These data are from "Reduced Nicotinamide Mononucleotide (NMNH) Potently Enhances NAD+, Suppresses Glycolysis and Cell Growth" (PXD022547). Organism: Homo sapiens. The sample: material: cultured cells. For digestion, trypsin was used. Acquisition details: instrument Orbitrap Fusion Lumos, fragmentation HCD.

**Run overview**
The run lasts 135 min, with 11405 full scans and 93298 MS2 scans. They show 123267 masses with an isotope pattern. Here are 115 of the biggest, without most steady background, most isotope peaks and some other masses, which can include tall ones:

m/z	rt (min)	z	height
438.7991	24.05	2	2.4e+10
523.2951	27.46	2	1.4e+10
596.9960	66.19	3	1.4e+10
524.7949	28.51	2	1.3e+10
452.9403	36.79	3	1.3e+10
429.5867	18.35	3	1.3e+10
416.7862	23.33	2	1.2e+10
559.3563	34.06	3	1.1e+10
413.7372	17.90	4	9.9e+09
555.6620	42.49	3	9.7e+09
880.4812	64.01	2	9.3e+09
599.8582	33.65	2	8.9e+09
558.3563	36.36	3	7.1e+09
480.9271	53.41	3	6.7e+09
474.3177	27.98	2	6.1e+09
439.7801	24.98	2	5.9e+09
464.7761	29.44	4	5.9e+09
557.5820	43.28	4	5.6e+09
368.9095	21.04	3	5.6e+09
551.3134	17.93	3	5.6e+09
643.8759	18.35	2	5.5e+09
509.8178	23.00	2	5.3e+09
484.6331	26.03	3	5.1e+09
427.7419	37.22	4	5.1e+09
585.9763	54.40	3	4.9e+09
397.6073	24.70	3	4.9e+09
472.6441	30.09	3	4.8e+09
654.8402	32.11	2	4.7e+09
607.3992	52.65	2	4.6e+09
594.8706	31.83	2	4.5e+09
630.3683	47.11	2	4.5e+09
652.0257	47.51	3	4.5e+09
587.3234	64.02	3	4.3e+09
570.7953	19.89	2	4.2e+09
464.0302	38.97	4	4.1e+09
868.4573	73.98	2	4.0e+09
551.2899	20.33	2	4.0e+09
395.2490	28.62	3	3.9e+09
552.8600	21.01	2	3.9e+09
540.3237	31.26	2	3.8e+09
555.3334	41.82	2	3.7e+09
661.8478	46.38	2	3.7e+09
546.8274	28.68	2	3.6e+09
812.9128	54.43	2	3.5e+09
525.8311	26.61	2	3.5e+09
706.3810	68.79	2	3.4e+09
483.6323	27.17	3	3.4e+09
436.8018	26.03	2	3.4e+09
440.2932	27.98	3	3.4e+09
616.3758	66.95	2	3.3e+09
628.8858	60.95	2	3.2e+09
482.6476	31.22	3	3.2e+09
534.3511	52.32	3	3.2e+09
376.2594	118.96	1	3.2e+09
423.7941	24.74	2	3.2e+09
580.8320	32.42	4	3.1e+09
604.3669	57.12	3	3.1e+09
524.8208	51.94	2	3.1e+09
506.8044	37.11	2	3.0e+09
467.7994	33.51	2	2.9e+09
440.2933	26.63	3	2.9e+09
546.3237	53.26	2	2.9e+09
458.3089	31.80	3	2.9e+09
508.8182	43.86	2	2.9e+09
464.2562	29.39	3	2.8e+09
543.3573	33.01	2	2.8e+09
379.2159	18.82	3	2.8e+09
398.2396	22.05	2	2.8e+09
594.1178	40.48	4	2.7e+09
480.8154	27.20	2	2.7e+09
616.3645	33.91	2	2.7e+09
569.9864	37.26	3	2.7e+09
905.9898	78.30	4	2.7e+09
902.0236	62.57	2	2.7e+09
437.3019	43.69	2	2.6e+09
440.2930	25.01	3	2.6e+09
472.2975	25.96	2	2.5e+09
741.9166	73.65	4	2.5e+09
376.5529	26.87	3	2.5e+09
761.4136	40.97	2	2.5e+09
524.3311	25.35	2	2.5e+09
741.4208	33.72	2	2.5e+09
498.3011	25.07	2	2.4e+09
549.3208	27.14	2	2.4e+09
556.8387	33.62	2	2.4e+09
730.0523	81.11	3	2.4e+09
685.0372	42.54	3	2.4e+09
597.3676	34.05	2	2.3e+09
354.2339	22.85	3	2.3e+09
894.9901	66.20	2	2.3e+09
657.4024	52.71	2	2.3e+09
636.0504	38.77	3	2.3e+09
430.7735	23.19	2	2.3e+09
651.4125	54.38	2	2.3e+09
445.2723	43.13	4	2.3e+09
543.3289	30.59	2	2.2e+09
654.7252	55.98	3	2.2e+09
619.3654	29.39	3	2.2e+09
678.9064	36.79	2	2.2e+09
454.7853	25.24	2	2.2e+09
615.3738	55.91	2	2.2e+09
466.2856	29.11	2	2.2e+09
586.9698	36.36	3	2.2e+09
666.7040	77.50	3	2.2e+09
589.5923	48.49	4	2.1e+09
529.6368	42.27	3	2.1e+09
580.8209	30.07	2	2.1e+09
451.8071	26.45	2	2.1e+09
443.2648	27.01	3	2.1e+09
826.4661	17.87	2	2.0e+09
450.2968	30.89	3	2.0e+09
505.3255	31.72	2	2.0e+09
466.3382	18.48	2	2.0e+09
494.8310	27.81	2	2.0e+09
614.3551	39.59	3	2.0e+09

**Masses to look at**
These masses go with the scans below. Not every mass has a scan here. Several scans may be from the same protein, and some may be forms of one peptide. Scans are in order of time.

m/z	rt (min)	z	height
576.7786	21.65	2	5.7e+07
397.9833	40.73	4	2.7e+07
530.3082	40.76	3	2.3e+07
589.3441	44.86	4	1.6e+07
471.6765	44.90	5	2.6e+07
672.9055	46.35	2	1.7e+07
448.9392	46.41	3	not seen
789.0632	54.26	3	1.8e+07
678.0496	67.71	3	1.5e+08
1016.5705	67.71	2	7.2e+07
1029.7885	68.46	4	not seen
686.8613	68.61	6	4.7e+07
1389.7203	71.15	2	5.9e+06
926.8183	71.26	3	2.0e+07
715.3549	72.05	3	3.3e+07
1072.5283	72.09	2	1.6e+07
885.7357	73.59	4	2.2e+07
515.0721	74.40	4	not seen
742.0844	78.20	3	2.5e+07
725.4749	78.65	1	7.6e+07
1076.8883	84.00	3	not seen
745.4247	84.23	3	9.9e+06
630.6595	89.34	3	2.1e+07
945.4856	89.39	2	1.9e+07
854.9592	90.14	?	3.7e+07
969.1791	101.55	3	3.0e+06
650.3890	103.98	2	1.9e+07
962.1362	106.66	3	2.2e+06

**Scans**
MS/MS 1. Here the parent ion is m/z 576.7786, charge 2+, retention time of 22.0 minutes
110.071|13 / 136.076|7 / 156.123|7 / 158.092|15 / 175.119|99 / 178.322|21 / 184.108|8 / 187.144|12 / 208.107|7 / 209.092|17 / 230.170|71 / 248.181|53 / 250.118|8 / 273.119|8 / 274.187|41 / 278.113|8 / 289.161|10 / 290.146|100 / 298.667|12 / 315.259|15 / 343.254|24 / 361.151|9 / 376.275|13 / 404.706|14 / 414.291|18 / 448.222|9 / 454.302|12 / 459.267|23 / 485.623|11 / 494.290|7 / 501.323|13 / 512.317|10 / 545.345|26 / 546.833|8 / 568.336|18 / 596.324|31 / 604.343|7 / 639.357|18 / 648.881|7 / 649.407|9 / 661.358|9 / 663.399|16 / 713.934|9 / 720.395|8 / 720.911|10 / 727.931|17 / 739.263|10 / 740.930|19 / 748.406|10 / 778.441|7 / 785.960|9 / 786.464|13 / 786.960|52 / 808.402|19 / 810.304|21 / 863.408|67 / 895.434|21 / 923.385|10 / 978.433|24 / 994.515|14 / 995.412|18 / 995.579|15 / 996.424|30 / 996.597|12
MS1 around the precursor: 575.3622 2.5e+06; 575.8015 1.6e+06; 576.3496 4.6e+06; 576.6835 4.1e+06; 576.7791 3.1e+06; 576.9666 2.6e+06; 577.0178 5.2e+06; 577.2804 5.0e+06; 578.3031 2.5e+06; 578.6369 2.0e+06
Call: [TMT6plex]-LASC[Carbamidomethyl]SDDR [near certain]
Source protein: Probable cytosolic iron-sulfur protein assembly protein CIAO1 (CIAO1, O76071)
Ions assigned:
y1 175.119
y2 290.146
y6 739.263
y7 810.304
b1 343.254
b2 414.291
b3 501.323
b4 661.358
b6 863.408
b7 978.433
y1-NH3 158.092
y2-NH3 273.119
a1 315.259
whole tag 230.170

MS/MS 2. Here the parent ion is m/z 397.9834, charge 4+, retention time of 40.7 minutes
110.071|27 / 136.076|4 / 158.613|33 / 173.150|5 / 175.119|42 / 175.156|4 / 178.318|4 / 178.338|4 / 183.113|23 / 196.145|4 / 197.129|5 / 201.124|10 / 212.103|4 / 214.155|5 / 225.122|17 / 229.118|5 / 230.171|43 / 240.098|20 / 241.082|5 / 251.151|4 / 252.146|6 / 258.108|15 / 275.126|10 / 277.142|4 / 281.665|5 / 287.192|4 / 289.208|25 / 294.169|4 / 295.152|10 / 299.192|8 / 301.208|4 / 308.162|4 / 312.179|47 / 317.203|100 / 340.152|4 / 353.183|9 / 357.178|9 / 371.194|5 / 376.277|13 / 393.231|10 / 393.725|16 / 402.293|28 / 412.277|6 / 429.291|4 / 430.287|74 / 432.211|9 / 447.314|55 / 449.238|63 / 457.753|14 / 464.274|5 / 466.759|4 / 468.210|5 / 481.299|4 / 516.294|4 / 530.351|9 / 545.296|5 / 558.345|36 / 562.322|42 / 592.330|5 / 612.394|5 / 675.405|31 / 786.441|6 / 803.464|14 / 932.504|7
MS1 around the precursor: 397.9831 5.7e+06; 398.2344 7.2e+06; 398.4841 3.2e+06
Call: [TMT6plex]-SLQVEQLLHHR [near certain]
Source protein: Spermidine synthase (SRM, P19623)
Ions assigned:
y1 175.119
y2 312.179
y3 449.238
y3^2+ 225.122
y4 562.322
y4^2+ 281.665
y5 675.405
y6 803.464
y7 932.504
y7^2+ 466.759
y8^2+ 516.294
b1 317.203
b2 430.287
b3 558.345
y2-H2O 294.169
y2-NH3 295.152
y3-NH3 432.211
y4-NH3 545.296
y7-H2O^2+ 457.753
b2-H2O 412.277
a1 289.208
a2 402.293
a3 530.351
prec-NH3^4+ 393.725
int. VE-CO 201.124
int. VE 229.118
int. EQ-H2O 240.098
int. LH 251.151
int. EQ 258.108
int. HH 275.126
int. EQL-H2O 353.183
int. QVE 357.178
int. EQL 371.194
Imm-H 110.071
whole tag 230.171

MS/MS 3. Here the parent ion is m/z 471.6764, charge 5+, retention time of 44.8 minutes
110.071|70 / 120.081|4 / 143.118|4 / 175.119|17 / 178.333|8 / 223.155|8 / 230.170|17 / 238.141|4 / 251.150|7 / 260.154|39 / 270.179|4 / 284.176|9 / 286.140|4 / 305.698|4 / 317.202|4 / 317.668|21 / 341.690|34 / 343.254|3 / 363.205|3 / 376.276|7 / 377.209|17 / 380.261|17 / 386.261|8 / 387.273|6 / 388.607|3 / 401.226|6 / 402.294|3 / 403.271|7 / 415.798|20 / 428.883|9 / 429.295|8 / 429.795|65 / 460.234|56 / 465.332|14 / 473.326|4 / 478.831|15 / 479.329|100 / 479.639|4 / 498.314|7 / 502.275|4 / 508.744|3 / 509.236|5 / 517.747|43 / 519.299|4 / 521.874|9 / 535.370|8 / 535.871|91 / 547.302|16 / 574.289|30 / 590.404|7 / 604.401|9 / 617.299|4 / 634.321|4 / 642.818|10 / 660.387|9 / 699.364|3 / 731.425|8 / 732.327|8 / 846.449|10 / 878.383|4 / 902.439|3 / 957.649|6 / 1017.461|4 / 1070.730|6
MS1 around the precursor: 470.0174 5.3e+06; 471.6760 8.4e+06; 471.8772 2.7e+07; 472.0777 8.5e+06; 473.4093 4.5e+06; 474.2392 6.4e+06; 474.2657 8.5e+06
Call: [TMT6plex]-AK[TMT6plex]TVVLHIDGLDDTSRR [near certain]
Source protein: Armadillo repeat-containing protein 1 (ARMC1, Q9NVT9)
Ions assigned:
y1 175.119
y4 519.299
y4^2+ 260.154
y5 634.321
y5^2+ 317.668
y8^2+ 460.234
y9^2+ 517.747
y10^2+ 574.289
y11^2+ 642.818
y11^3+ 428.883
y12^2+ 699.364
b3^2+ 380.261
b4^2+ 429.795
b5 957.649
b5^2+ 479.329
b6 1070.730
b6^2+ 535.871
b7^2+ 604.401
b7^3+ 403.271
b10^3+ 498.314
y3-NH3 401.226
y4-NH3 502.275
y4-H2O^2+ 251.150
y5-NH3 617.299
y6-NH3 732.327
y8-NH3 902.439
y9-NH3 1017.461
y9-H2O^2+ 508.744
y9-NH3^2+ 509.236
int. IDG 286.140
Imm-H 110.071
whole tag 230.170

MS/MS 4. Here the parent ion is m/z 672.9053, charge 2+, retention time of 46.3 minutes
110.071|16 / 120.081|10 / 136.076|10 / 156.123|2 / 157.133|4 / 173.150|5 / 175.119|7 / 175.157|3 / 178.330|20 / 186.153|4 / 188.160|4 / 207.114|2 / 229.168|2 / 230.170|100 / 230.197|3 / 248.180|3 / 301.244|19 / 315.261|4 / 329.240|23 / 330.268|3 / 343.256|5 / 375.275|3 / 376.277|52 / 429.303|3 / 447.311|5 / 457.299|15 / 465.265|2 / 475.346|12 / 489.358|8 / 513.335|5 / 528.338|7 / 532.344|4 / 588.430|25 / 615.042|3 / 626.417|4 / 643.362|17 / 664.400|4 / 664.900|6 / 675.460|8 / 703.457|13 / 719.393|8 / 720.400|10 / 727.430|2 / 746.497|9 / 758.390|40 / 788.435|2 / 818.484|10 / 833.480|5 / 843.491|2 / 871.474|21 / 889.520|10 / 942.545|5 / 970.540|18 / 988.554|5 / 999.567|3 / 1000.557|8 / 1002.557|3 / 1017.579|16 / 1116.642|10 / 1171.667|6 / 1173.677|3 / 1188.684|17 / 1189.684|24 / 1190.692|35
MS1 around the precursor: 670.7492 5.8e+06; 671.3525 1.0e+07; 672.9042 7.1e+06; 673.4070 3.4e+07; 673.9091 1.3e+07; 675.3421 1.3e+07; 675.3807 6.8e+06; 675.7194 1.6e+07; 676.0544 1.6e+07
Call: [TMT6plex]-LFNDIHK[TMT6plex] [very likely]
Source protein: CCN family member 1 (CCN1, O00622)
Ions assigned:
y1 376.277
y2 513.335
y3 626.417
y6 1002.557
b1 343.256
b4 719.393
a1 315.261
prec-NH3^2+ 664.400
Imm-H 110.071
Imm-F 120.081
whole tag 230.170
prec-NH3^2+ M+1 664.900
Likely co-fragmented peptide: [TMT6plex]-VQADDLVK[TMT6plex] [z=2] - b2 457.299, y2 475.346, b3 528.338, y3 588.430, b4 643.362, y4 703.457, b5 758.390, y5 818.484, b6 871.474, y6 889.520, b7 970.540, y7 1017.579

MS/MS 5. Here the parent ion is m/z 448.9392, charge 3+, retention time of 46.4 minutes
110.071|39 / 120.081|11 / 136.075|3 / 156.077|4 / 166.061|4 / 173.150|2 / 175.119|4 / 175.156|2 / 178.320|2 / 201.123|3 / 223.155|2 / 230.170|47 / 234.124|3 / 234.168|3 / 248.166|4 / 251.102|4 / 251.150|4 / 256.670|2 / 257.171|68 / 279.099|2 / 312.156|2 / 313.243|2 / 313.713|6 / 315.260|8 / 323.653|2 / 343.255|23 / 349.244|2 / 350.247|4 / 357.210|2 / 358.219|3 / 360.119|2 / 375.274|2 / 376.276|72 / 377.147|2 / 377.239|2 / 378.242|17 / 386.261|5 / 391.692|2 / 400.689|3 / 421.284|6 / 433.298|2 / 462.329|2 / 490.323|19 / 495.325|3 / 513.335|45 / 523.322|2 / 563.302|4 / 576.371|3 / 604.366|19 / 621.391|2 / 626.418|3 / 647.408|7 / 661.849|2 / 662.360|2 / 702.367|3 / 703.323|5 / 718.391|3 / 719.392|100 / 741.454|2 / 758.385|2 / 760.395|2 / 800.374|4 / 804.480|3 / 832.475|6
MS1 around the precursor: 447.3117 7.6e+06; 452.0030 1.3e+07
Same neutral mass as scan 4, at another charge and at about the same time. The peaks in common include scan 4's b1, b4, y1, y2 and y3.
Call: [TMT6plex]-LFNDIHK[TMT6plex] [near certain]
Source protein: CCN family member 1 (CCN1, O00622)
Ions assigned:
y1 376.276
y2 513.335
y2^2+ 257.171
y3 626.418
y3^2+ 313.713
b1 343.255
b2 490.323
b3 604.366
b4 719.392
b5 832.475
y2-H2O 495.325
b4-NH3 702.367
a1 315.260
a2 462.329
a3 576.371
a5 804.480
int. IH-CO 223.155
int. IH 251.150
int. FND 377.147
Imm-H 110.071
Imm-F 120.081
whole tag 230.170

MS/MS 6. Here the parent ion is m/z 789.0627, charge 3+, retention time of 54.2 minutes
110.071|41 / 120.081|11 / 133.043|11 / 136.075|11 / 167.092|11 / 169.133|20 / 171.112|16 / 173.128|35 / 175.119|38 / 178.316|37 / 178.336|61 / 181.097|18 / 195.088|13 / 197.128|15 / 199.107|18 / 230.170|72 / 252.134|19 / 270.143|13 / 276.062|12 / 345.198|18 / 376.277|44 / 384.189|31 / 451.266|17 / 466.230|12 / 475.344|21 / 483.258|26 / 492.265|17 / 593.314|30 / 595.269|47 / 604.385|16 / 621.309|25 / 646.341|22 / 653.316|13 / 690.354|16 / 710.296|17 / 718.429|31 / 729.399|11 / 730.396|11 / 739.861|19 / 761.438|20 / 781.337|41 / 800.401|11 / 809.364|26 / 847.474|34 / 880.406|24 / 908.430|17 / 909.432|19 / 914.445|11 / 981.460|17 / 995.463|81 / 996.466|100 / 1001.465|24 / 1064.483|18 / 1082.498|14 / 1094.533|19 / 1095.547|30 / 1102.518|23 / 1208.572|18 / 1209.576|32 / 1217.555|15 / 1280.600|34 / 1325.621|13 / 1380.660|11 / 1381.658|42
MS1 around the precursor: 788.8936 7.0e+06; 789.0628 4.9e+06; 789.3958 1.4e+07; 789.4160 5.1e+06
Call: [TMT6plex]-DFEC[Carbamidomethyl]VTTLEGHENEVK[TMT6plex] [near certain]
Source protein: Probable cytosolic iron-sulfur protein assembly protein CIAO1 (CIAO1, O76071)
Ions assigned:
y1 376.277
y2 475.344
y3 604.385
y4 718.429
y5 847.474
b1 345.198
b2 492.265
b3 621.309
b4 781.337
b5 880.406
b6 981.460
b7 1082.498
b10 1381.658
b15^2+ 995.463
b7-H2O 1064.483
a3 593.314
Imm-H 110.071
Imm-F 120.081
Imm-C(cam) 133.043
whole tag 230.170

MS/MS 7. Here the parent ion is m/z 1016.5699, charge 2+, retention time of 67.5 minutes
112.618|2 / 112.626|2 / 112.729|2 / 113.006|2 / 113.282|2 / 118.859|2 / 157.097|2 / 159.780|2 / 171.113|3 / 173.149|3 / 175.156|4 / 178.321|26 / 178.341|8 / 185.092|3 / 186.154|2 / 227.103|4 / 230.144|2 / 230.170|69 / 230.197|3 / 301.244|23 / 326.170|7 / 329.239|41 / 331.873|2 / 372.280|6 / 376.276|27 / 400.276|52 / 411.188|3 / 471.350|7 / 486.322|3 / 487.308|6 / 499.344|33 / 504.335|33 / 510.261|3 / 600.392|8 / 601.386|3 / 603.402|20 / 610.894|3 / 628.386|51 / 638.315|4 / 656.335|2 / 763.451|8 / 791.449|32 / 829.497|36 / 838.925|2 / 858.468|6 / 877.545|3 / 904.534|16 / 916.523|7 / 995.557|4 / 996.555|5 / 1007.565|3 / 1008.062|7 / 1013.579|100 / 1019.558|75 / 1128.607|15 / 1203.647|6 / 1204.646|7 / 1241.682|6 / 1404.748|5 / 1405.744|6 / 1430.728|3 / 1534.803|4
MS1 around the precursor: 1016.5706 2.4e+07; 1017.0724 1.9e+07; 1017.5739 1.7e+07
Call: [TMT6plex]-VAVEYLDPSPEVQK[TMT6plex] [near certain]
Source protein: Mitotic checkpoint protein BUB3 (BUB3, O43684)
Ions assigned:
y1 376.276
y2 504.335
y3 603.402
y5 829.497
y6 916.523
y7 1013.579
y8 1128.607
y9 1241.682
y10 1404.748
b1 329.239
b2 400.276
b3 499.344
b4 628.386
b5 791.449
b6 904.534
b7 1019.558
b9 1203.647
y2-H2O 486.322
y2-NH3 487.308
y7-NH3 996.555
a1 301.244
a2 372.280
a3 471.350
a4 600.392
a5 763.451
prec-H2O^2+ 1007.565
prec-NH3^2+ 1008.062
int. PS-CO 157.097
int. AV 171.113
int. PS 185.092
int. PE 227.103
int. LDP 326.170
int. PSPE 411.188
int. PSPEVQ 638.315
whole tag 230.170
b9 M+1 1204.646
y10 M+1 1405.744

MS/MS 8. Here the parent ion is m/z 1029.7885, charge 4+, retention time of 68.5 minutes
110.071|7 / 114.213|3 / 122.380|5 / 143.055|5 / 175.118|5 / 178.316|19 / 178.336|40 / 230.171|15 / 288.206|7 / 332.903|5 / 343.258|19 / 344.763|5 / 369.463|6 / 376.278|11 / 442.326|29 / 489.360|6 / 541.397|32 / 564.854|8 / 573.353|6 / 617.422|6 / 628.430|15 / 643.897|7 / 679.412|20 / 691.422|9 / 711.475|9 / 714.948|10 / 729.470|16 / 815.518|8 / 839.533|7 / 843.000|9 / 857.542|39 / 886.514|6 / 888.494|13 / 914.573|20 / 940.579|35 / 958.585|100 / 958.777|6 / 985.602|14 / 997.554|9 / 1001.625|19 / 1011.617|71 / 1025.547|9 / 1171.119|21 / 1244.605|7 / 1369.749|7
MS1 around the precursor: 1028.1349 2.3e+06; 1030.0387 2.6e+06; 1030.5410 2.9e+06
Call: [TMT6plex]-LK[TMT6plex]YQHTGAVLDC[Carbamidomethyl]AFYDPTHAWSGGLDHQLK[TMT6plex] [very likely]
Source protein: Mitotic checkpoint protein BUB3 (BUB3, O43684)
Ions assigned:
y1 376.278
y2 489.360
y3 617.422
y10 1369.749
y14^2+ 888.494
b1 343.258
b5^2+ 564.854
b7^2+ 643.897
b8^2+ 679.412
b11^2+ 843.000
b16^2+ 1171.119
prec-NH3^4+ 1025.547
Imm-H 110.071
whole tag 230.171

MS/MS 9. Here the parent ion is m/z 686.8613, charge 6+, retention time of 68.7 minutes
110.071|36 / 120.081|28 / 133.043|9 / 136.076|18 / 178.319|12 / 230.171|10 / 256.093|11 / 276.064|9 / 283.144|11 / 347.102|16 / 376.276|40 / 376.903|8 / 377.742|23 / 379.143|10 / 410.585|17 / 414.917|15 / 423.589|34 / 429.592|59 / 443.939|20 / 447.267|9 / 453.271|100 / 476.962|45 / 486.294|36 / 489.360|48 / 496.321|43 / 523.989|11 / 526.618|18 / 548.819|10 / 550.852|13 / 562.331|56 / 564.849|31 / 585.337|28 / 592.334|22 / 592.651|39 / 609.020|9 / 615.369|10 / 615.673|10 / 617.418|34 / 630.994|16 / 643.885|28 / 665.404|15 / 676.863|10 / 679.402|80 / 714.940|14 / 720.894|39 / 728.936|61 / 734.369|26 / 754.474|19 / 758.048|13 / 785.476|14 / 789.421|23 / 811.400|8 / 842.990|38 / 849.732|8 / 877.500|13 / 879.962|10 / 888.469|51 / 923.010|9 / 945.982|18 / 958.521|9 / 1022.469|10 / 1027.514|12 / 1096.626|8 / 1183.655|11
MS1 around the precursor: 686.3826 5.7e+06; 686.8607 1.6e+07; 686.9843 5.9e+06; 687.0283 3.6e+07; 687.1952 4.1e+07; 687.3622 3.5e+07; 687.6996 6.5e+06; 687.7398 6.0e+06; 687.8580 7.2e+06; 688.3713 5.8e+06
The same neutral mass as scan 8, at another charge and at about the same time. The peaks in common include scan 8's b5^2+, b7^2+, b8^2+, b11^2+, y1, y2 and y3.
Call: [TMT6plex]-LK[TMT6plex]YQHTGAVLDC[Carbamidomethyl]AFYDPTHAWSGGLDHQLK[TMT6plex] [near certain]
Source protein: Mitotic checkpoint protein BUB3 (BUB3, O43684)
Ions assigned:
y1 376.276
y2 489.360
y3 617.418
y4 754.474
y4^2+ 377.742
y8 1096.626
y8^2+ 548.819
y9 1183.655
y9^2+ 592.334
y11^2+ 720.894
y12^2+ 789.421
y12^3+ 526.618
y14^2+ 888.469
y14^3+ 592.651
y15^2+ 945.982
y15^3+ 630.994
y16^2+ 1027.514
y17^3+ 734.369
y18^3+ 758.048
y19^3+ 811.400
y20^3+ 849.732
b4^2+ 496.321
b5^2+ 564.849
b5^3+ 376.903
b6^2+ 615.369
b6^3+ 410.585
b7^2+ 643.885
b7^3+ 429.592
b8^2+ 679.402
b8^3+ 453.271
b9^2+ 728.936
b9^3+ 486.294
b10^2+ 785.476
b10^3+ 523.989
b11^2+ 842.990
b11^3+ 562.331
b12^2+ 923.010
b12^3+ 615.673
b13^2+ 958.521
y10-NH3^2+ 676.863
y14-NH3^2+ 879.962
int. DC[Carbamidomethyl] 276.064
int. DC[Carbamidomethyl]A 347.102
int. C[Carbamidomethyl]AF 379.143
Imm-H 110.071
Imm-F 120.081
Imm-C(cam) 133.043
Imm-Y 136.076
whole tag 230.171

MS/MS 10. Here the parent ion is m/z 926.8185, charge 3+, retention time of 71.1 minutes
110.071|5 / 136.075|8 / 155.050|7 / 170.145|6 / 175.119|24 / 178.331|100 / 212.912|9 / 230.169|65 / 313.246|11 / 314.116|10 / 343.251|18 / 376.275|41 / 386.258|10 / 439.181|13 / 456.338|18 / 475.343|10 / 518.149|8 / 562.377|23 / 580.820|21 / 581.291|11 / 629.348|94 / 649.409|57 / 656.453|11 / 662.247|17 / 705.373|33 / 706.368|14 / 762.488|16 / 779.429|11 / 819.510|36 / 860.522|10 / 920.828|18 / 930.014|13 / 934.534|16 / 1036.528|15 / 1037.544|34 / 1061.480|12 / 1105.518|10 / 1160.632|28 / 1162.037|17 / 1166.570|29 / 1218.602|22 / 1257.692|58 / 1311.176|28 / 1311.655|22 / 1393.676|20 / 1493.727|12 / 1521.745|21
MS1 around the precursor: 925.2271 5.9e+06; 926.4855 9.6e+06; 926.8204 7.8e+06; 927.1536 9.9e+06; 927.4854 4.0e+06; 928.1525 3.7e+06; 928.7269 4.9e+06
Call: [Acetyl]-MTGSNEFK[TMT6plex]LNQPPEDGISSVK[TMT6plex] [near certain]
Source protein: Mitotic checkpoint protein BUB3 (BUB3, O43684)
Ions assigned:
y1 376.275
y2 475.343
y3 562.377
y4 649.409
y5 762.488
y6 819.510
y7 934.534
y9 1160.632
y9^2+ 580.820
y10 1257.692
y10^2+ 629.348
b6 662.247
b8 1166.570
b10 1393.676
b11 1521.745
b3-H2O 314.116
prec-H2O^3+ 920.828
int. PPED 439.181
whole tag 230.169

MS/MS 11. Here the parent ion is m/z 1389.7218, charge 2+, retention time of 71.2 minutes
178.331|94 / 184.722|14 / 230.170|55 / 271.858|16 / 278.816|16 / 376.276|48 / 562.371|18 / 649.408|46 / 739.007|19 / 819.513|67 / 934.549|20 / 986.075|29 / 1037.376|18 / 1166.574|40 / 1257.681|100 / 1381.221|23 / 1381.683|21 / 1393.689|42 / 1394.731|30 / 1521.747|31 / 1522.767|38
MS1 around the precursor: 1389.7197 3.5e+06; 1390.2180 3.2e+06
The same neutral mass as scan 10, at another charge and at about the same time. Shared peaks include that scan's b10, b11, y1, y3, y4, y6, y7 and y10.
Call: [Acetyl]-MTGSNEFK[TMT6plex]LNQPPEDGISSVK[TMT6plex] [very likely]
Source protein: Mitotic checkpoint protein BUB3 (BUB3, O43684)
Ions assigned:
y1 376.276
y3 562.371
y4 649.408
y6 819.513
y7 934.549
y10 1257.681
b8 1166.574
b10 1393.689
b11 1521.747
prec-NH3^2+ 1381.221
whole tag 230.170

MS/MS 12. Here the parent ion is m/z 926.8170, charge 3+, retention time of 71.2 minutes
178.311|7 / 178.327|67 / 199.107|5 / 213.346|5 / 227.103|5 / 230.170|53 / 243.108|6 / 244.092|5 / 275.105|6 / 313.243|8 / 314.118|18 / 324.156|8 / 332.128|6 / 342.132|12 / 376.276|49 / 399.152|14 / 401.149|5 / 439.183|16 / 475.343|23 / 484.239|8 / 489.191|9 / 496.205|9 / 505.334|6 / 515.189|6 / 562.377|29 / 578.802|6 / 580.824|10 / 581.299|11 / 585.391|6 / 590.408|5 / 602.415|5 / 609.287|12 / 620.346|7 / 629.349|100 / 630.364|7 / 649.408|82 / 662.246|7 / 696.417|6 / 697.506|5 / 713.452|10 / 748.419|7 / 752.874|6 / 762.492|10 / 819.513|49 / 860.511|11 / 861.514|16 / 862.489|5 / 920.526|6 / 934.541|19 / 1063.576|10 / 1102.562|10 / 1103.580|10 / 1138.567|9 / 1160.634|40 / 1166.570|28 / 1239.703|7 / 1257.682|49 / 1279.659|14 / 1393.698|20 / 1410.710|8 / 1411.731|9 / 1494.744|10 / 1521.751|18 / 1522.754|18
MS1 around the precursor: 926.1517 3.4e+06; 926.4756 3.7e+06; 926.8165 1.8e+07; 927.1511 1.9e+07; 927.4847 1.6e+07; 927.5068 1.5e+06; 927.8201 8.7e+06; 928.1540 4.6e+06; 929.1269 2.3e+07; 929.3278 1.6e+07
Same neutral mass as scan 11, at another charge and at about the same time. Recurring here: scan 11's b10, b11, y1, y3, y4, y6, y7 and y10.
Call: [Acetyl]-MTGSNEFK[TMT6plex]LNQPPEDGISSVK[TMT6plex] [near certain]
Source protein: Mitotic checkpoint protein BUB3 (BUB3, O43684)
Ions assigned:
y1 376.276
y2 475.343
y3 562.377
y4 649.408
y5 762.492
y6 819.513
y7 934.541
y8 1063.576
y9 1160.634
y9^2+ 580.824
y10 1257.682
y10^2+ 629.349
b2 275.105
b3 332.128
b6 662.246
b8 1166.570
b9 1279.659
b10 1393.698
b11 1521.751
y10-H2O^2+ 620.346
b3-H2O 314.118
b4-H2O 401.149
b5-H2O 515.189
b11-NH3^2+ 752.874
int. PE-CO 199.107
int. PE 227.103
int. NQ 243.108
int. NE 244.092
int. PPE 324.156
int. PED 342.132
int. PEDG 399.152
int. PPED 439.183
int. PPEDG 496.205
int. FK[TMT6plex] 505.334
int. K[TMT6plex]LN 585.391
int. PPEDGI 609.287
int. K[TMT6plex]LNQ 713.452
int. NEFK[TMT6plex] 748.419
whole tag 230.170
b11 M+1 1522.754

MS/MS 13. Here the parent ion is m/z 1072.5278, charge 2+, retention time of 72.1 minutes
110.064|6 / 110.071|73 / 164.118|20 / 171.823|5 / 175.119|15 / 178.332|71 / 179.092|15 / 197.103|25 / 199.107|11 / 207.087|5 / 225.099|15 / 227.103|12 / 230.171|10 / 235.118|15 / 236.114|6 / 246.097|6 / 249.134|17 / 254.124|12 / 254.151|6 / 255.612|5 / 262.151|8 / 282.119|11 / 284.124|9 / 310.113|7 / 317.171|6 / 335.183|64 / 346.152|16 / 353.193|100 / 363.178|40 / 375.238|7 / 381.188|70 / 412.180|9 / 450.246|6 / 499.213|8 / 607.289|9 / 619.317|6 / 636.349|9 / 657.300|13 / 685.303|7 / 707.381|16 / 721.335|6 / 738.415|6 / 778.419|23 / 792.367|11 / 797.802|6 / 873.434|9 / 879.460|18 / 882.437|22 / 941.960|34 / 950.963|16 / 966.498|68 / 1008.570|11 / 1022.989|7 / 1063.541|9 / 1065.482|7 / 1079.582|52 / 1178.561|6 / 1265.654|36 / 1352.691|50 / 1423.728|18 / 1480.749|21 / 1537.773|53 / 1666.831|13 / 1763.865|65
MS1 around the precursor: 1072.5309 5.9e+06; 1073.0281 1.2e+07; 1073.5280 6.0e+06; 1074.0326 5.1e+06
Call: VGSHPEGGASWLSTAANFLSR [near certain]
Source protein: Armadillo repeat-containing protein 1 (ARMC1, Q9NVT9)
Ions assigned:
y1 175.119
y2 262.151
y3 375.238
y5 636.349
y6 707.381
y7 778.419
y8 879.460
y9 966.498
y10 1079.582
y11 1265.654
y12 1352.691
y13 1423.728
y14 1480.749
y15 1537.773
y16 1666.831
y17 1763.865
y17^2+ 882.437
y18^2+ 950.963
y20^2+ 1022.989
b4 381.188
b6 607.289
b8 721.335
b9 792.367
b11 1065.482
b12 1178.561
b19^2+ 941.960
y5-NH3 619.317
y17-H2O^2+ 873.434
b4-H2O 363.178
a4 353.193
int. SH-CO 197.103
int. PE-CO 199.107
int. SH-H2O 207.087
int. SH 225.099
int. PE 227.103
int. HP 235.118
int. GSH 282.119
int. PEG 284.124
int. PEGGA 412.180
int. PEGGAS 499.213
Imm-H 110.071

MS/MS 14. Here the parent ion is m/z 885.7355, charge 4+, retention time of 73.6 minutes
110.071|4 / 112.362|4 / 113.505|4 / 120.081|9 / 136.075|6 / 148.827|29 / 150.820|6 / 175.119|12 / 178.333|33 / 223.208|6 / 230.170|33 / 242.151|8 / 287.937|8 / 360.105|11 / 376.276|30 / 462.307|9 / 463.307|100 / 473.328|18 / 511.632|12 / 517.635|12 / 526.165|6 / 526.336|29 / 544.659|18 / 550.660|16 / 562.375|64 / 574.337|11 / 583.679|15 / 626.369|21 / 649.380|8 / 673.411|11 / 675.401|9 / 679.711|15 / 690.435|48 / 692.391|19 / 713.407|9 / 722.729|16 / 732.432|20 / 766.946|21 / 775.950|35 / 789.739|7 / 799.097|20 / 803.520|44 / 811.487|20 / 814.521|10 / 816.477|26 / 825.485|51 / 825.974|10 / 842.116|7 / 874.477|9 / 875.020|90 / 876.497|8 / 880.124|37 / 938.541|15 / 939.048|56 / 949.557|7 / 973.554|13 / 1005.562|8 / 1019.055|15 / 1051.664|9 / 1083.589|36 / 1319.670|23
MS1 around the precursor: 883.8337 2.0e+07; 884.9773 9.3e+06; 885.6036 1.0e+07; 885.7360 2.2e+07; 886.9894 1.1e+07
Call: [TMT6plex]-EVVK[TMT6plex]HPSVESVVQC[Carbamidomethyl]EIDEDVIQVSK[TMT6plex] [near certain]
Source protein: Spermidine synthase (SRM, P19623)
Ions assigned:
y1 376.276
y2 463.307
y3 562.375
y4 690.435
y5 803.520
b5 1051.664
b5^2+ 526.336
b9^2+ 732.432
b10^2+ 775.950
b10^3+ 517.635
b11^2+ 825.485
b11^3+ 550.660
b12^2+ 875.020
b12^3+ 583.679
b13^2+ 939.048
b13^3+ 626.369
b14^2+ 1019.055
b14^3+ 679.711
b15^2+ 1083.589
b15^3+ 722.729
b19^2+ 1319.670
b19^3+ 880.124
y4-NH3 673.411
b10-H2O^2+ 766.946
b11-H2O^2+ 816.477
int. IQ 242.151
int. DED 360.105
Imm-H 110.071
whole tag 230.170

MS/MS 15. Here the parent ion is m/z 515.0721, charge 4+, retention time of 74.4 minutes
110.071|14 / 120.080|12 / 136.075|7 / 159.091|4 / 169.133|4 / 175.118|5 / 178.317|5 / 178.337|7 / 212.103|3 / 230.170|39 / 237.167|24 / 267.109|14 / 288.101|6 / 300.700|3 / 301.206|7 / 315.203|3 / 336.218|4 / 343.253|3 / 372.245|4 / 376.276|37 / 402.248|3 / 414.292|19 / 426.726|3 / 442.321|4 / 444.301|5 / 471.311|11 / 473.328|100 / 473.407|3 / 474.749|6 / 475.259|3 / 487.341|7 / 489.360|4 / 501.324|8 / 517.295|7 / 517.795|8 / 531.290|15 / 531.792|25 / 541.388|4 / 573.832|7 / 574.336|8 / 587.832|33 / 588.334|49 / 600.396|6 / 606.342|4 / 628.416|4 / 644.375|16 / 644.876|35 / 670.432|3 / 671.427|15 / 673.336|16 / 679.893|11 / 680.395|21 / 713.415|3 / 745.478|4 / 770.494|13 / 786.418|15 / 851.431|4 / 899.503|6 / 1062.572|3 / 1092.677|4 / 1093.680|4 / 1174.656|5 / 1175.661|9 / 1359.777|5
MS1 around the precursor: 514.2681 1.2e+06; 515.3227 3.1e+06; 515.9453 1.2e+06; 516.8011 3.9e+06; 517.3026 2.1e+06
Call: HEILSRDPLLLAIIPK[TMT6plex] [near certain]
Source protein: Exportin-5 (XPO5, Q9HAV4)
Ions assigned:
y1 376.276
y2 473.328
y2^2+ 237.167
b2 267.109
b7 851.431
b8^2+ 474.749
b9^2+ 531.290
b10 1174.656
b10^2+ 587.832
b11^2+ 644.375
b12^2+ 679.893
Imm-H 110.071
whole tag 230.170

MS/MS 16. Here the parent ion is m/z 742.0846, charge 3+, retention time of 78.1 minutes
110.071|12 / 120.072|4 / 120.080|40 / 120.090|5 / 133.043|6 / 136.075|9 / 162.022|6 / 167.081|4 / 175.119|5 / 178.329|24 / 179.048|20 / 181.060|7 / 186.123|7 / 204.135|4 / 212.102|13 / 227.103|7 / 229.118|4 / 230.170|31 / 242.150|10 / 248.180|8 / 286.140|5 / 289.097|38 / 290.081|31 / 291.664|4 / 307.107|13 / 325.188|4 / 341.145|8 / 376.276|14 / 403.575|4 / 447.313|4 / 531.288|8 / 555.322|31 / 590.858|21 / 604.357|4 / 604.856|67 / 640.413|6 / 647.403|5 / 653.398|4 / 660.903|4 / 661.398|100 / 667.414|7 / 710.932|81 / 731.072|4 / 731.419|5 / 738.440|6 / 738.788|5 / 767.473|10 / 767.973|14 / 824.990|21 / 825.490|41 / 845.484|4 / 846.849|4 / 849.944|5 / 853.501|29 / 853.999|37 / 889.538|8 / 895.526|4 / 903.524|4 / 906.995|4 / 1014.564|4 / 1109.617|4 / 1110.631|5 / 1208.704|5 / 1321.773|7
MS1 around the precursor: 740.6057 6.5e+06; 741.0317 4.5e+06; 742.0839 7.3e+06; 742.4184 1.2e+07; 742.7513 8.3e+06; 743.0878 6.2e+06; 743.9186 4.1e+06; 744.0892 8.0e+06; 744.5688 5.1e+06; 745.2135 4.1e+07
Call: [TMT6plex]-SK[TMT6plex]TYGNVLVLDGVIQC[Carbamidomethyl] [near certain]
Source protein: Spermidine synthase (SRM, P19623)
Ions assigned:
y1 179.048
y2 307.107
b6^2+ 555.322
b7 1208.704
b7^2+ 604.856
b8^2+ 661.398
b9^2+ 710.932
b10^2+ 767.473
b11^2+ 824.990
b12^2+ 853.501
y2-H2O 289.097
y2-NH3 290.081
int. LD 229.118
int. IQ 242.150
int. LDG 286.140
Imm-C(cam) 133.043
Imm-Y 136.075
whole tag 230.170
b10^2+ M+1 767.973
b11^2+ M+1 825.490
b12^2+ M+1 853.999

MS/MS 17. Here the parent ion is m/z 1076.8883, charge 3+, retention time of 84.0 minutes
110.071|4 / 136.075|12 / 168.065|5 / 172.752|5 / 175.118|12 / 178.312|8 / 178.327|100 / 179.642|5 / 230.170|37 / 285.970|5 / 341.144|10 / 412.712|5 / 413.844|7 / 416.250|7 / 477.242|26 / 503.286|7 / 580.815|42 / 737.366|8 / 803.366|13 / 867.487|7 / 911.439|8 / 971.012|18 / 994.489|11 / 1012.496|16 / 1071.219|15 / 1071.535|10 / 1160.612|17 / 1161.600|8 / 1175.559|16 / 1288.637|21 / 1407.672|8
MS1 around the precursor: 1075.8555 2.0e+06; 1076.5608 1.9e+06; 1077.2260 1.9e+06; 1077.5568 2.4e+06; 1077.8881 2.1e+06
Call: [TMT6plex]-WSSFSSTYLPENILVDK[TMT6plex]PNDQSSR [very likely]
Source protein: Muskelin (MKLN1, Q9UL63)
Ions assigned:
y1 175.118
y4 477.242
y7 803.366
y8 1160.612
y8^2+ 580.815
y15^2+ 971.012
b1 416.250
b2 503.286
b6 911.439
b7 1012.496
b8 1175.559
b9 1288.637
b7-H2O 994.489
prec-NH3^3+ 1071.219
int. PEN 341.144
Imm-Y 136.075
whole tag 230.170

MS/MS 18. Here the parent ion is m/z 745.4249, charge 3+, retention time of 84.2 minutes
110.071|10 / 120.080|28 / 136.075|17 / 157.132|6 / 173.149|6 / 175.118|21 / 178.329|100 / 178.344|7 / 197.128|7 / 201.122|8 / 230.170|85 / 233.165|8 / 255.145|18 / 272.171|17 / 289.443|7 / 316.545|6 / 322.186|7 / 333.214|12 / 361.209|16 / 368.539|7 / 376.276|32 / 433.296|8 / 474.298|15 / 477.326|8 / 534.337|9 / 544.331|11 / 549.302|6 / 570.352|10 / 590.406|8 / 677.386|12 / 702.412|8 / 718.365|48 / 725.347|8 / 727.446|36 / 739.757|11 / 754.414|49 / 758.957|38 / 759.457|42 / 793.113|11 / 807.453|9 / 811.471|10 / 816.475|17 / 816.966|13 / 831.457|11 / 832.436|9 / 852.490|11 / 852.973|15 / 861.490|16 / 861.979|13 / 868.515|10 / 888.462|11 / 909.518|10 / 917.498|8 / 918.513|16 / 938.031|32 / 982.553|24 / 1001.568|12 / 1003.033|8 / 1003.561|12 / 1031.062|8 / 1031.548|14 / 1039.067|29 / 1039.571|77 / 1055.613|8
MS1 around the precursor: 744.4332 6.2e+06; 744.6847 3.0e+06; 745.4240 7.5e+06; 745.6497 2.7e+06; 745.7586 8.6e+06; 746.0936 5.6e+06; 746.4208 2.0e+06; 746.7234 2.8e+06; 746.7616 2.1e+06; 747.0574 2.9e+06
Call: [TMT6plex]-MLEDLGFK[TMT6plex]DLTLQPR [near certain]
Source protein: RanBP-type and C3HC4-type zinc finger-containing protein 1 (RBCK1, Q9BYM8)
Ions assigned:
y1 175.118
y2 272.171
y6 727.446
y10^2+ 702.412
y11^2+ 758.957
y12^2+ 816.475
b1 361.209
b2 474.298
b4 718.365
b5 831.457
b6 888.462
b9^2+ 754.414
b11^2+ 861.490
y2-NH3 255.145
y12-H2O^2+ 807.453
b11-H2O^2+ 852.490
b11-NH3^2+ 852.973
b12-NH3^2+ 909.518
a1 333.214
prec-NH3^3+ 739.757
int. GFK[TMT6plex]D 677.386
Imm-F 120.080
whole tag 230.170
y11^2+ M+1 759.457

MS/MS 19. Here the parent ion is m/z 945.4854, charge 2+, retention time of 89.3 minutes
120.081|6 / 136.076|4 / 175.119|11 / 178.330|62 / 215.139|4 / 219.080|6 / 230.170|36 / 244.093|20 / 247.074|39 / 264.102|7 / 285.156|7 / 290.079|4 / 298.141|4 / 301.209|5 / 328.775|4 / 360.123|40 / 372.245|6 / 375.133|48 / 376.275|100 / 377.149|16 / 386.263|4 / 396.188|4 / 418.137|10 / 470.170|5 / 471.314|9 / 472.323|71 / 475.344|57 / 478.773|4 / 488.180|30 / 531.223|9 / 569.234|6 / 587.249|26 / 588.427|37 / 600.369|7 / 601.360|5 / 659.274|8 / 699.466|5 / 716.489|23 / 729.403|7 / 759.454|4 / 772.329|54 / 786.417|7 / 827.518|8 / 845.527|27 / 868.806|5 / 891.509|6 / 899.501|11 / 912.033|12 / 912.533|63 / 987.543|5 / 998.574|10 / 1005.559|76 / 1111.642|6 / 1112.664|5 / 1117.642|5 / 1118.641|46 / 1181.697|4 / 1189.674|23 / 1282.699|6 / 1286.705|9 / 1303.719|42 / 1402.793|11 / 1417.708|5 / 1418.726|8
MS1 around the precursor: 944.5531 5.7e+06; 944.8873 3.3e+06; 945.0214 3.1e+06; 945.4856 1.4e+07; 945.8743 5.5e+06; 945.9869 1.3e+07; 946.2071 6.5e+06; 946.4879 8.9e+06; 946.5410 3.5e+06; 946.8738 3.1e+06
Call: [Acetyl]-AMDQVNALC[Carbamidomethyl]EQLVK[TMT6plex] [near certain]
Source protein: Exportin-5 (XPO5, Q9HAV4)
Ions assigned:
y1 376.275
y2 475.344
y3 588.427
y4 716.489
y5 845.527
y6 1005.559
y7 1118.641
y8 1189.674
y9 1303.719
y10 1402.793
b3 360.123
b4 488.180
b5 587.249
b7 772.329
y4-NH3 699.466
y5-H2O 827.518
y6-H2O 987.543
y9-NH3 1286.705
b4-H2O 470.170
b5-H2O 569.234
int. MD-CO 219.080
int. DQ 244.093
int. MD 247.074
int. VNA 285.156
int. C[Carbamidomethyl]E 290.079
int. MDQ 375.133
int. C[Carbamidomethyl]EQ 418.137
int. LC[Carbamidomethyl]EQ 531.223
whole tag 230.170

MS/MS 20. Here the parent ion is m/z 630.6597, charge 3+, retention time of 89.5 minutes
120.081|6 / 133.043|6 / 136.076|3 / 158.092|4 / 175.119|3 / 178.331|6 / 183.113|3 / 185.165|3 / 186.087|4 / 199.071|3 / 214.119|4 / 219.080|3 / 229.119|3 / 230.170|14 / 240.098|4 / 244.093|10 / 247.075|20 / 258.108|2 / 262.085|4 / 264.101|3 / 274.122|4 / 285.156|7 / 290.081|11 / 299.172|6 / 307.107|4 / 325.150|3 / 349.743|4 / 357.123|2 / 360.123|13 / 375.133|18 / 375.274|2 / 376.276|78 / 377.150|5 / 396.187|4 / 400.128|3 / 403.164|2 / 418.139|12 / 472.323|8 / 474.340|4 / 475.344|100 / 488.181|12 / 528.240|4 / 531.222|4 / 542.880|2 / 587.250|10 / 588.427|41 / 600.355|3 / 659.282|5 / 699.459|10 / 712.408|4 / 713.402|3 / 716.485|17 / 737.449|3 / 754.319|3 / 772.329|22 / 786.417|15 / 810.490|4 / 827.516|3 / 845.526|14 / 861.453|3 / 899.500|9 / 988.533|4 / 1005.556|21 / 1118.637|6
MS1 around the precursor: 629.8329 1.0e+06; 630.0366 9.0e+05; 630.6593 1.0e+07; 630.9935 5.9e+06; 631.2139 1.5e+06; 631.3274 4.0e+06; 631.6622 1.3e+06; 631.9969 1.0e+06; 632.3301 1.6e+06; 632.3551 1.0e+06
Same neutral mass as scan 19, in a different charge state and at about the same time. Recurring here: that scan's b7, y1, y2, y3, y4, y5, y6 and y7.
Call: [Acetyl]-AMDQVNALC[Carbamidomethyl]EQLVK[TMT6plex] [near certain]
Source protein: Exportin-5 (XPO5, Q9HAV4)
Ions assigned:
y1 376.276
y2 475.344
y3 588.427
y4 716.485
y5 845.526
y6 1005.556
y7 1118.637
b3 360.123
b4 488.181
b5 587.250
b7 772.329
y4-NH3 699.459
y5-H2O 827.516
y6-NH3 988.533
b7-H2O 754.319
int. NA-CO 158.092
int. NA 186.087
int. VN 214.119
int. MD-CO 219.080
int. EQ-H2O 240.098
int. DQ 244.093
int. MD 247.075
int. EQ 258.108
int. C[Carbamidomethyl]E-CO 262.085
int. LC[Carbamidomethyl] 274.122
int. VNA 285.156
int. C[Carbamidomethyl]E 290.081
int. NAL 299.172
int. MDQ 375.133
int. C[Carbamidomethyl]EQ-H2O 400.128
int. LC[Carbamidomethyl]E 403.164
int. C[Carbamidomethyl]EQ 418.139
int. LC[Carbamidomethyl]EQ 531.222
Imm-C(cam) 133.043
whole tag 230.170

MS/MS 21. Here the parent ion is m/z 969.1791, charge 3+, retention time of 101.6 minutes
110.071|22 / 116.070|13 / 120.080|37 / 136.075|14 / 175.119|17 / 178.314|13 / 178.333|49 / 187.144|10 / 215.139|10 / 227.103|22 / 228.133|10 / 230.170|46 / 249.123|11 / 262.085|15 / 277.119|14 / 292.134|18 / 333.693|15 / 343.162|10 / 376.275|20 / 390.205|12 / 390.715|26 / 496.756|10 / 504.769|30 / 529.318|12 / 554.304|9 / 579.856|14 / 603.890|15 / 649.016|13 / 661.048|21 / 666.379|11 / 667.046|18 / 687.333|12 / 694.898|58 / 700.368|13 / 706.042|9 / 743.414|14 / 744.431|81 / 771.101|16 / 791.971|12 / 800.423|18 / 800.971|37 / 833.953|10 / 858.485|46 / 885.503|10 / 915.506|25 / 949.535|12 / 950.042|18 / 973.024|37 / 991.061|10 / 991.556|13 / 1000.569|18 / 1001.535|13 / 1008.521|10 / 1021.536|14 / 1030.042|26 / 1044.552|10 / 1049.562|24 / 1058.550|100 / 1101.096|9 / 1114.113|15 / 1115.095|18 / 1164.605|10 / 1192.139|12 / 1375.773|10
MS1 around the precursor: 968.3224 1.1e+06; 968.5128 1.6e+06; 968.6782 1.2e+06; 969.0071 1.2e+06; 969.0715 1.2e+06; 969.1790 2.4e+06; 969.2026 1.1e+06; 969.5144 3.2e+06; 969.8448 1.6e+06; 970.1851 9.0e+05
Call: [TMT6plex]-TK[TMT6plex]PMLETEVLDNDGGGLATIFEP [near certain]
Source protein: Exportin-5 (XPO5, Q9HAV4)
Ions assigned:
y1 116.070
b6^2+ 579.856
b8^2+ 694.898
b9^2+ 744.431
b10^2+ 800.971
b11^2+ 858.485
b12^2+ 915.506
b13^2+ 973.024
b14^2+ 1001.535
b15^2+ 1030.042
b16^2+ 1058.550
b17^2+ 1115.095
y2-H2O 227.103
b10-H2O^2+ 791.971
b15-NH3^2+ 1021.536
b19-H2O^2+ 1192.139
int. TI-CO 187.144
int. TI 215.139
int. GGL 228.133
int. FE-CO 249.123
int. FE 277.119
int. LDN 343.162
int. IFE 390.205
Imm-F 120.080
whole tag 230.170

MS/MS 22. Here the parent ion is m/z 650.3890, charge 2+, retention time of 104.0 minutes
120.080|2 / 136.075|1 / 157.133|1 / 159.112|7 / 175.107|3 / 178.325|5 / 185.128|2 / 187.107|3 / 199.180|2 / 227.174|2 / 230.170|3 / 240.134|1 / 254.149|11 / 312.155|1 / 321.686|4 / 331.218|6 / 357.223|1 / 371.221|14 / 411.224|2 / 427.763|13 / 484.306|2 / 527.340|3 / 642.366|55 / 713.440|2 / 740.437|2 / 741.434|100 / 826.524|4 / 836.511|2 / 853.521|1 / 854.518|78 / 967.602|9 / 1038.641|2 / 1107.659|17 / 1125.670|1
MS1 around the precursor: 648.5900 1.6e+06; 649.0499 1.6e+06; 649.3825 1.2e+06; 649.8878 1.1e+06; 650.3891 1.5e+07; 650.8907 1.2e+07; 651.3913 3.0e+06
Call: [TMT6plex]-TPVDVILASVG [near certain]
Source protein: Coatomer subunit gamma-2 (COPG2, Q9UBF2)
Ions assigned:
y2 175.107
b1 331.218
b3 527.340
b4 642.366
b5 741.434
b6 854.518
b7 967.602
b8 1038.641
b9 1125.670
b6-H2O 836.511
b9-H2O 1107.659
a5 713.440
a6 826.524
int. LA-CO 157.133
int. SV-CO 159.112
int. LA 185.128
int. SV 187.107
int. IL-CO 199.180
int. IL 227.174
int. PVD 312.155
int. PVDV 411.224
whole tag 230.170

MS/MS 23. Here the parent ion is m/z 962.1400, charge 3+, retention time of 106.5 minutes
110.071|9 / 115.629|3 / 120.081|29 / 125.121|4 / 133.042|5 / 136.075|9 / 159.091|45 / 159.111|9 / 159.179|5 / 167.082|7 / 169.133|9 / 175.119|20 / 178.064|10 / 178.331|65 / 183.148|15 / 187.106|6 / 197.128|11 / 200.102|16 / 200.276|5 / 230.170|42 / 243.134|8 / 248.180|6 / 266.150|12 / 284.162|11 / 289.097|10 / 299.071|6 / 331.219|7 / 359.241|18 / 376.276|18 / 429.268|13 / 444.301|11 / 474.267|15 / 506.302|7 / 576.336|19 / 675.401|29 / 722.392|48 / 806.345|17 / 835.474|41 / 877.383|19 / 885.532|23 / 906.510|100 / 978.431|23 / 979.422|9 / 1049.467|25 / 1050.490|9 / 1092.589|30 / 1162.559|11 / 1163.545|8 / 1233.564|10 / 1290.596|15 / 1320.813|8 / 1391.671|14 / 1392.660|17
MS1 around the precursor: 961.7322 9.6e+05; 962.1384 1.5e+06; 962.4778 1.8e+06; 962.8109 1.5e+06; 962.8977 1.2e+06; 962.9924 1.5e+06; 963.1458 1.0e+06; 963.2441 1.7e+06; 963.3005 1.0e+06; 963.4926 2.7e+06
Call: [TMT6plex]-TIYDIAWC[Carbamidomethyl]QLTGALATAC[Carbamidomethyl]GDDAIR [near certain]
Source protein: Probable cytosolic iron-sulfur protein assembly protein CIAO1 (CIAO1, O76071)
Ions assigned:
y1 175.119
y3 359.241
y4 474.267
y7 806.345
y8 877.383
y9 978.431
y10 1049.467
y11 1162.559
y13 1290.596
y14 1391.671
b1 331.219
b2 444.301
b4 722.392
b5 835.474
b6 906.510
b7 1092.589
int. C[Carbamidomethyl]Q 289.097
Imm-C(cam) 133.042
Imm-Y 136.075
Imm-W 159.091
whole tag 230.170

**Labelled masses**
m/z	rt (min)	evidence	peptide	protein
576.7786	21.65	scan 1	[TMT6plex]-LASC[Carbamidomethyl]SDDR	CIAO1
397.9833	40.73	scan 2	[TMT6plex]-SLQVEQLLHHR	SRM
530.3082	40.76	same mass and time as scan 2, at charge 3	[TMT6plex]-SLQVEQLLHHR	SRM
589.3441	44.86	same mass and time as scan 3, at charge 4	[TMT6plex]-AK[TMT6plex]TVVLHIDGLDDTSRR	ARMC1
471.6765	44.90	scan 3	[TMT6plex]-AK[TMT6plex]TVVLHIDGLDDTSRR	ARMC1
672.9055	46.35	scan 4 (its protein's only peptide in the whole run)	[TMT6plex]-LFNDIHK[TMT6plex]	CCN1 (rests on one peptide)
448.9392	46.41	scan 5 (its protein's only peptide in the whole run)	[TMT6plex]-LFNDIHK[TMT6plex]	CCN1 (rests on one peptide)
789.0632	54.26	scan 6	[TMT6plex]-DFEC[Carbamidomethyl]VTTLEGHENEVK[TMT6plex]	CIAO1
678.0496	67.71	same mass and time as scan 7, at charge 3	[TMT6plex]-VAVEYLDPSPEVQK[TMT6plex]	BUB3
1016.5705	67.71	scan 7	[TMT6plex]-VAVEYLDPSPEVQK[TMT6plex]	BUB3
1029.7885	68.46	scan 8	[TMT6plex]-LK[TMT6plex]YQHTGAVLDC[Carbamidomethyl]AFYDPTHAWSGGLDHQLK[TMT6plex]	BUB3
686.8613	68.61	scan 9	[TMT6plex]-LK[TMT6plex]YQHTGAVLDC[Carbamidomethyl]AFYDPTHAWSGGLDHQLK[TMT6plex]	BUB3
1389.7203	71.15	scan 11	[Acetyl]-MTGSNEFK[TMT6plex]LNQPPEDGISSVK[TMT6plex]	BUB3
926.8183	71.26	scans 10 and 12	[Acetyl]-MTGSNEFK[TMT6plex]LNQPPEDGISSVK[TMT6plex]	BUB3
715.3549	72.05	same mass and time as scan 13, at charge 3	VGSHPEGGASWLSTAANFLSR	ARMC1
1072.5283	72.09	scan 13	VGSHPEGGASWLSTAANFLSR	ARMC1
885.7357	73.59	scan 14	[TMT6plex]-EVVK[TMT6plex]HPSVESVVQC[Carbamidomethyl]EIDEDVIQVSK[TMT6plex]	SRM
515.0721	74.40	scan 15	HEILSRDPLLLAIIPK[TMT6plex]	XPO5
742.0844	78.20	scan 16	[TMT6plex]-SK[TMT6plex]TYGNVLVLDGVIQC[Carbamidomethyl]	SRM
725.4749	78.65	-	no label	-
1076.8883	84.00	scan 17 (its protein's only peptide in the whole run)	[TMT6plex]-WSSFSSTYLPENILVDK[TMT6plex]PNDQSSR	MKLN1 (rests on one peptide)
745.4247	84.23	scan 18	[TMT6plex]-MLEDLGFK[TMT6plex]DLTLQPR	RBCK1
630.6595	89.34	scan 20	[Acetyl]-AMDQVNALC[Carbamidomethyl]EQLVK[TMT6plex]	XPO5
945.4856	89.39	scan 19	[Acetyl]-AMDQVNALC[Carbamidomethyl]EQLVK[TMT6plex]	XPO5
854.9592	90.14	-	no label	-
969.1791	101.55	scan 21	[TMT6plex]-TK[TMT6plex]PMLETEVLDNDGGGLATIFEP	XPO5
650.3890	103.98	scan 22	[TMT6plex]-TPVDVILASVG	COPG2
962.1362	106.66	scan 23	[TMT6plex]-TIYDIAWC[Carbamidomethyl]QLTGALATAC[Carbamidomethyl]GDDAIR	CIAO1

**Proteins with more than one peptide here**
- Scans 1, 6 and 23: 3 peptides of Probable cytosolic iron-sulfur protein assembly protein CIAO1 (CIAO1, O76071). These scans cover residues 94-109, 209-216 and 254-277 of its 339 residues.
- Scans 2, 14 and 16: 3 peptides of Spermidine synthase (SRM, P19623). These scans cover residues 34-44, 56-71 and 110-134 of its 302 residues.
- Scans 3 and 13: 2 peptides of Armadillo repeat-containing protein 1 (ARMC1, Q9NVT9). These scans cover residues 142-158 and 258-278 of its 282 residues.
- Scans 7, 8, 9, 10, 11 and 12: 3 peptides of Mitotic checkpoint protein BUB3 (BUB3, O43684). These scans cover residues 1-21, 51-80 and 203-216 of its 328 residues.
- Scans 15, 19, 20 and 21: 3 peptides of Exportin-5 (XPO5, Q9HAV4). These scans cover residues 2-15, 381-396 and 1182-1204 of its 1204 residues.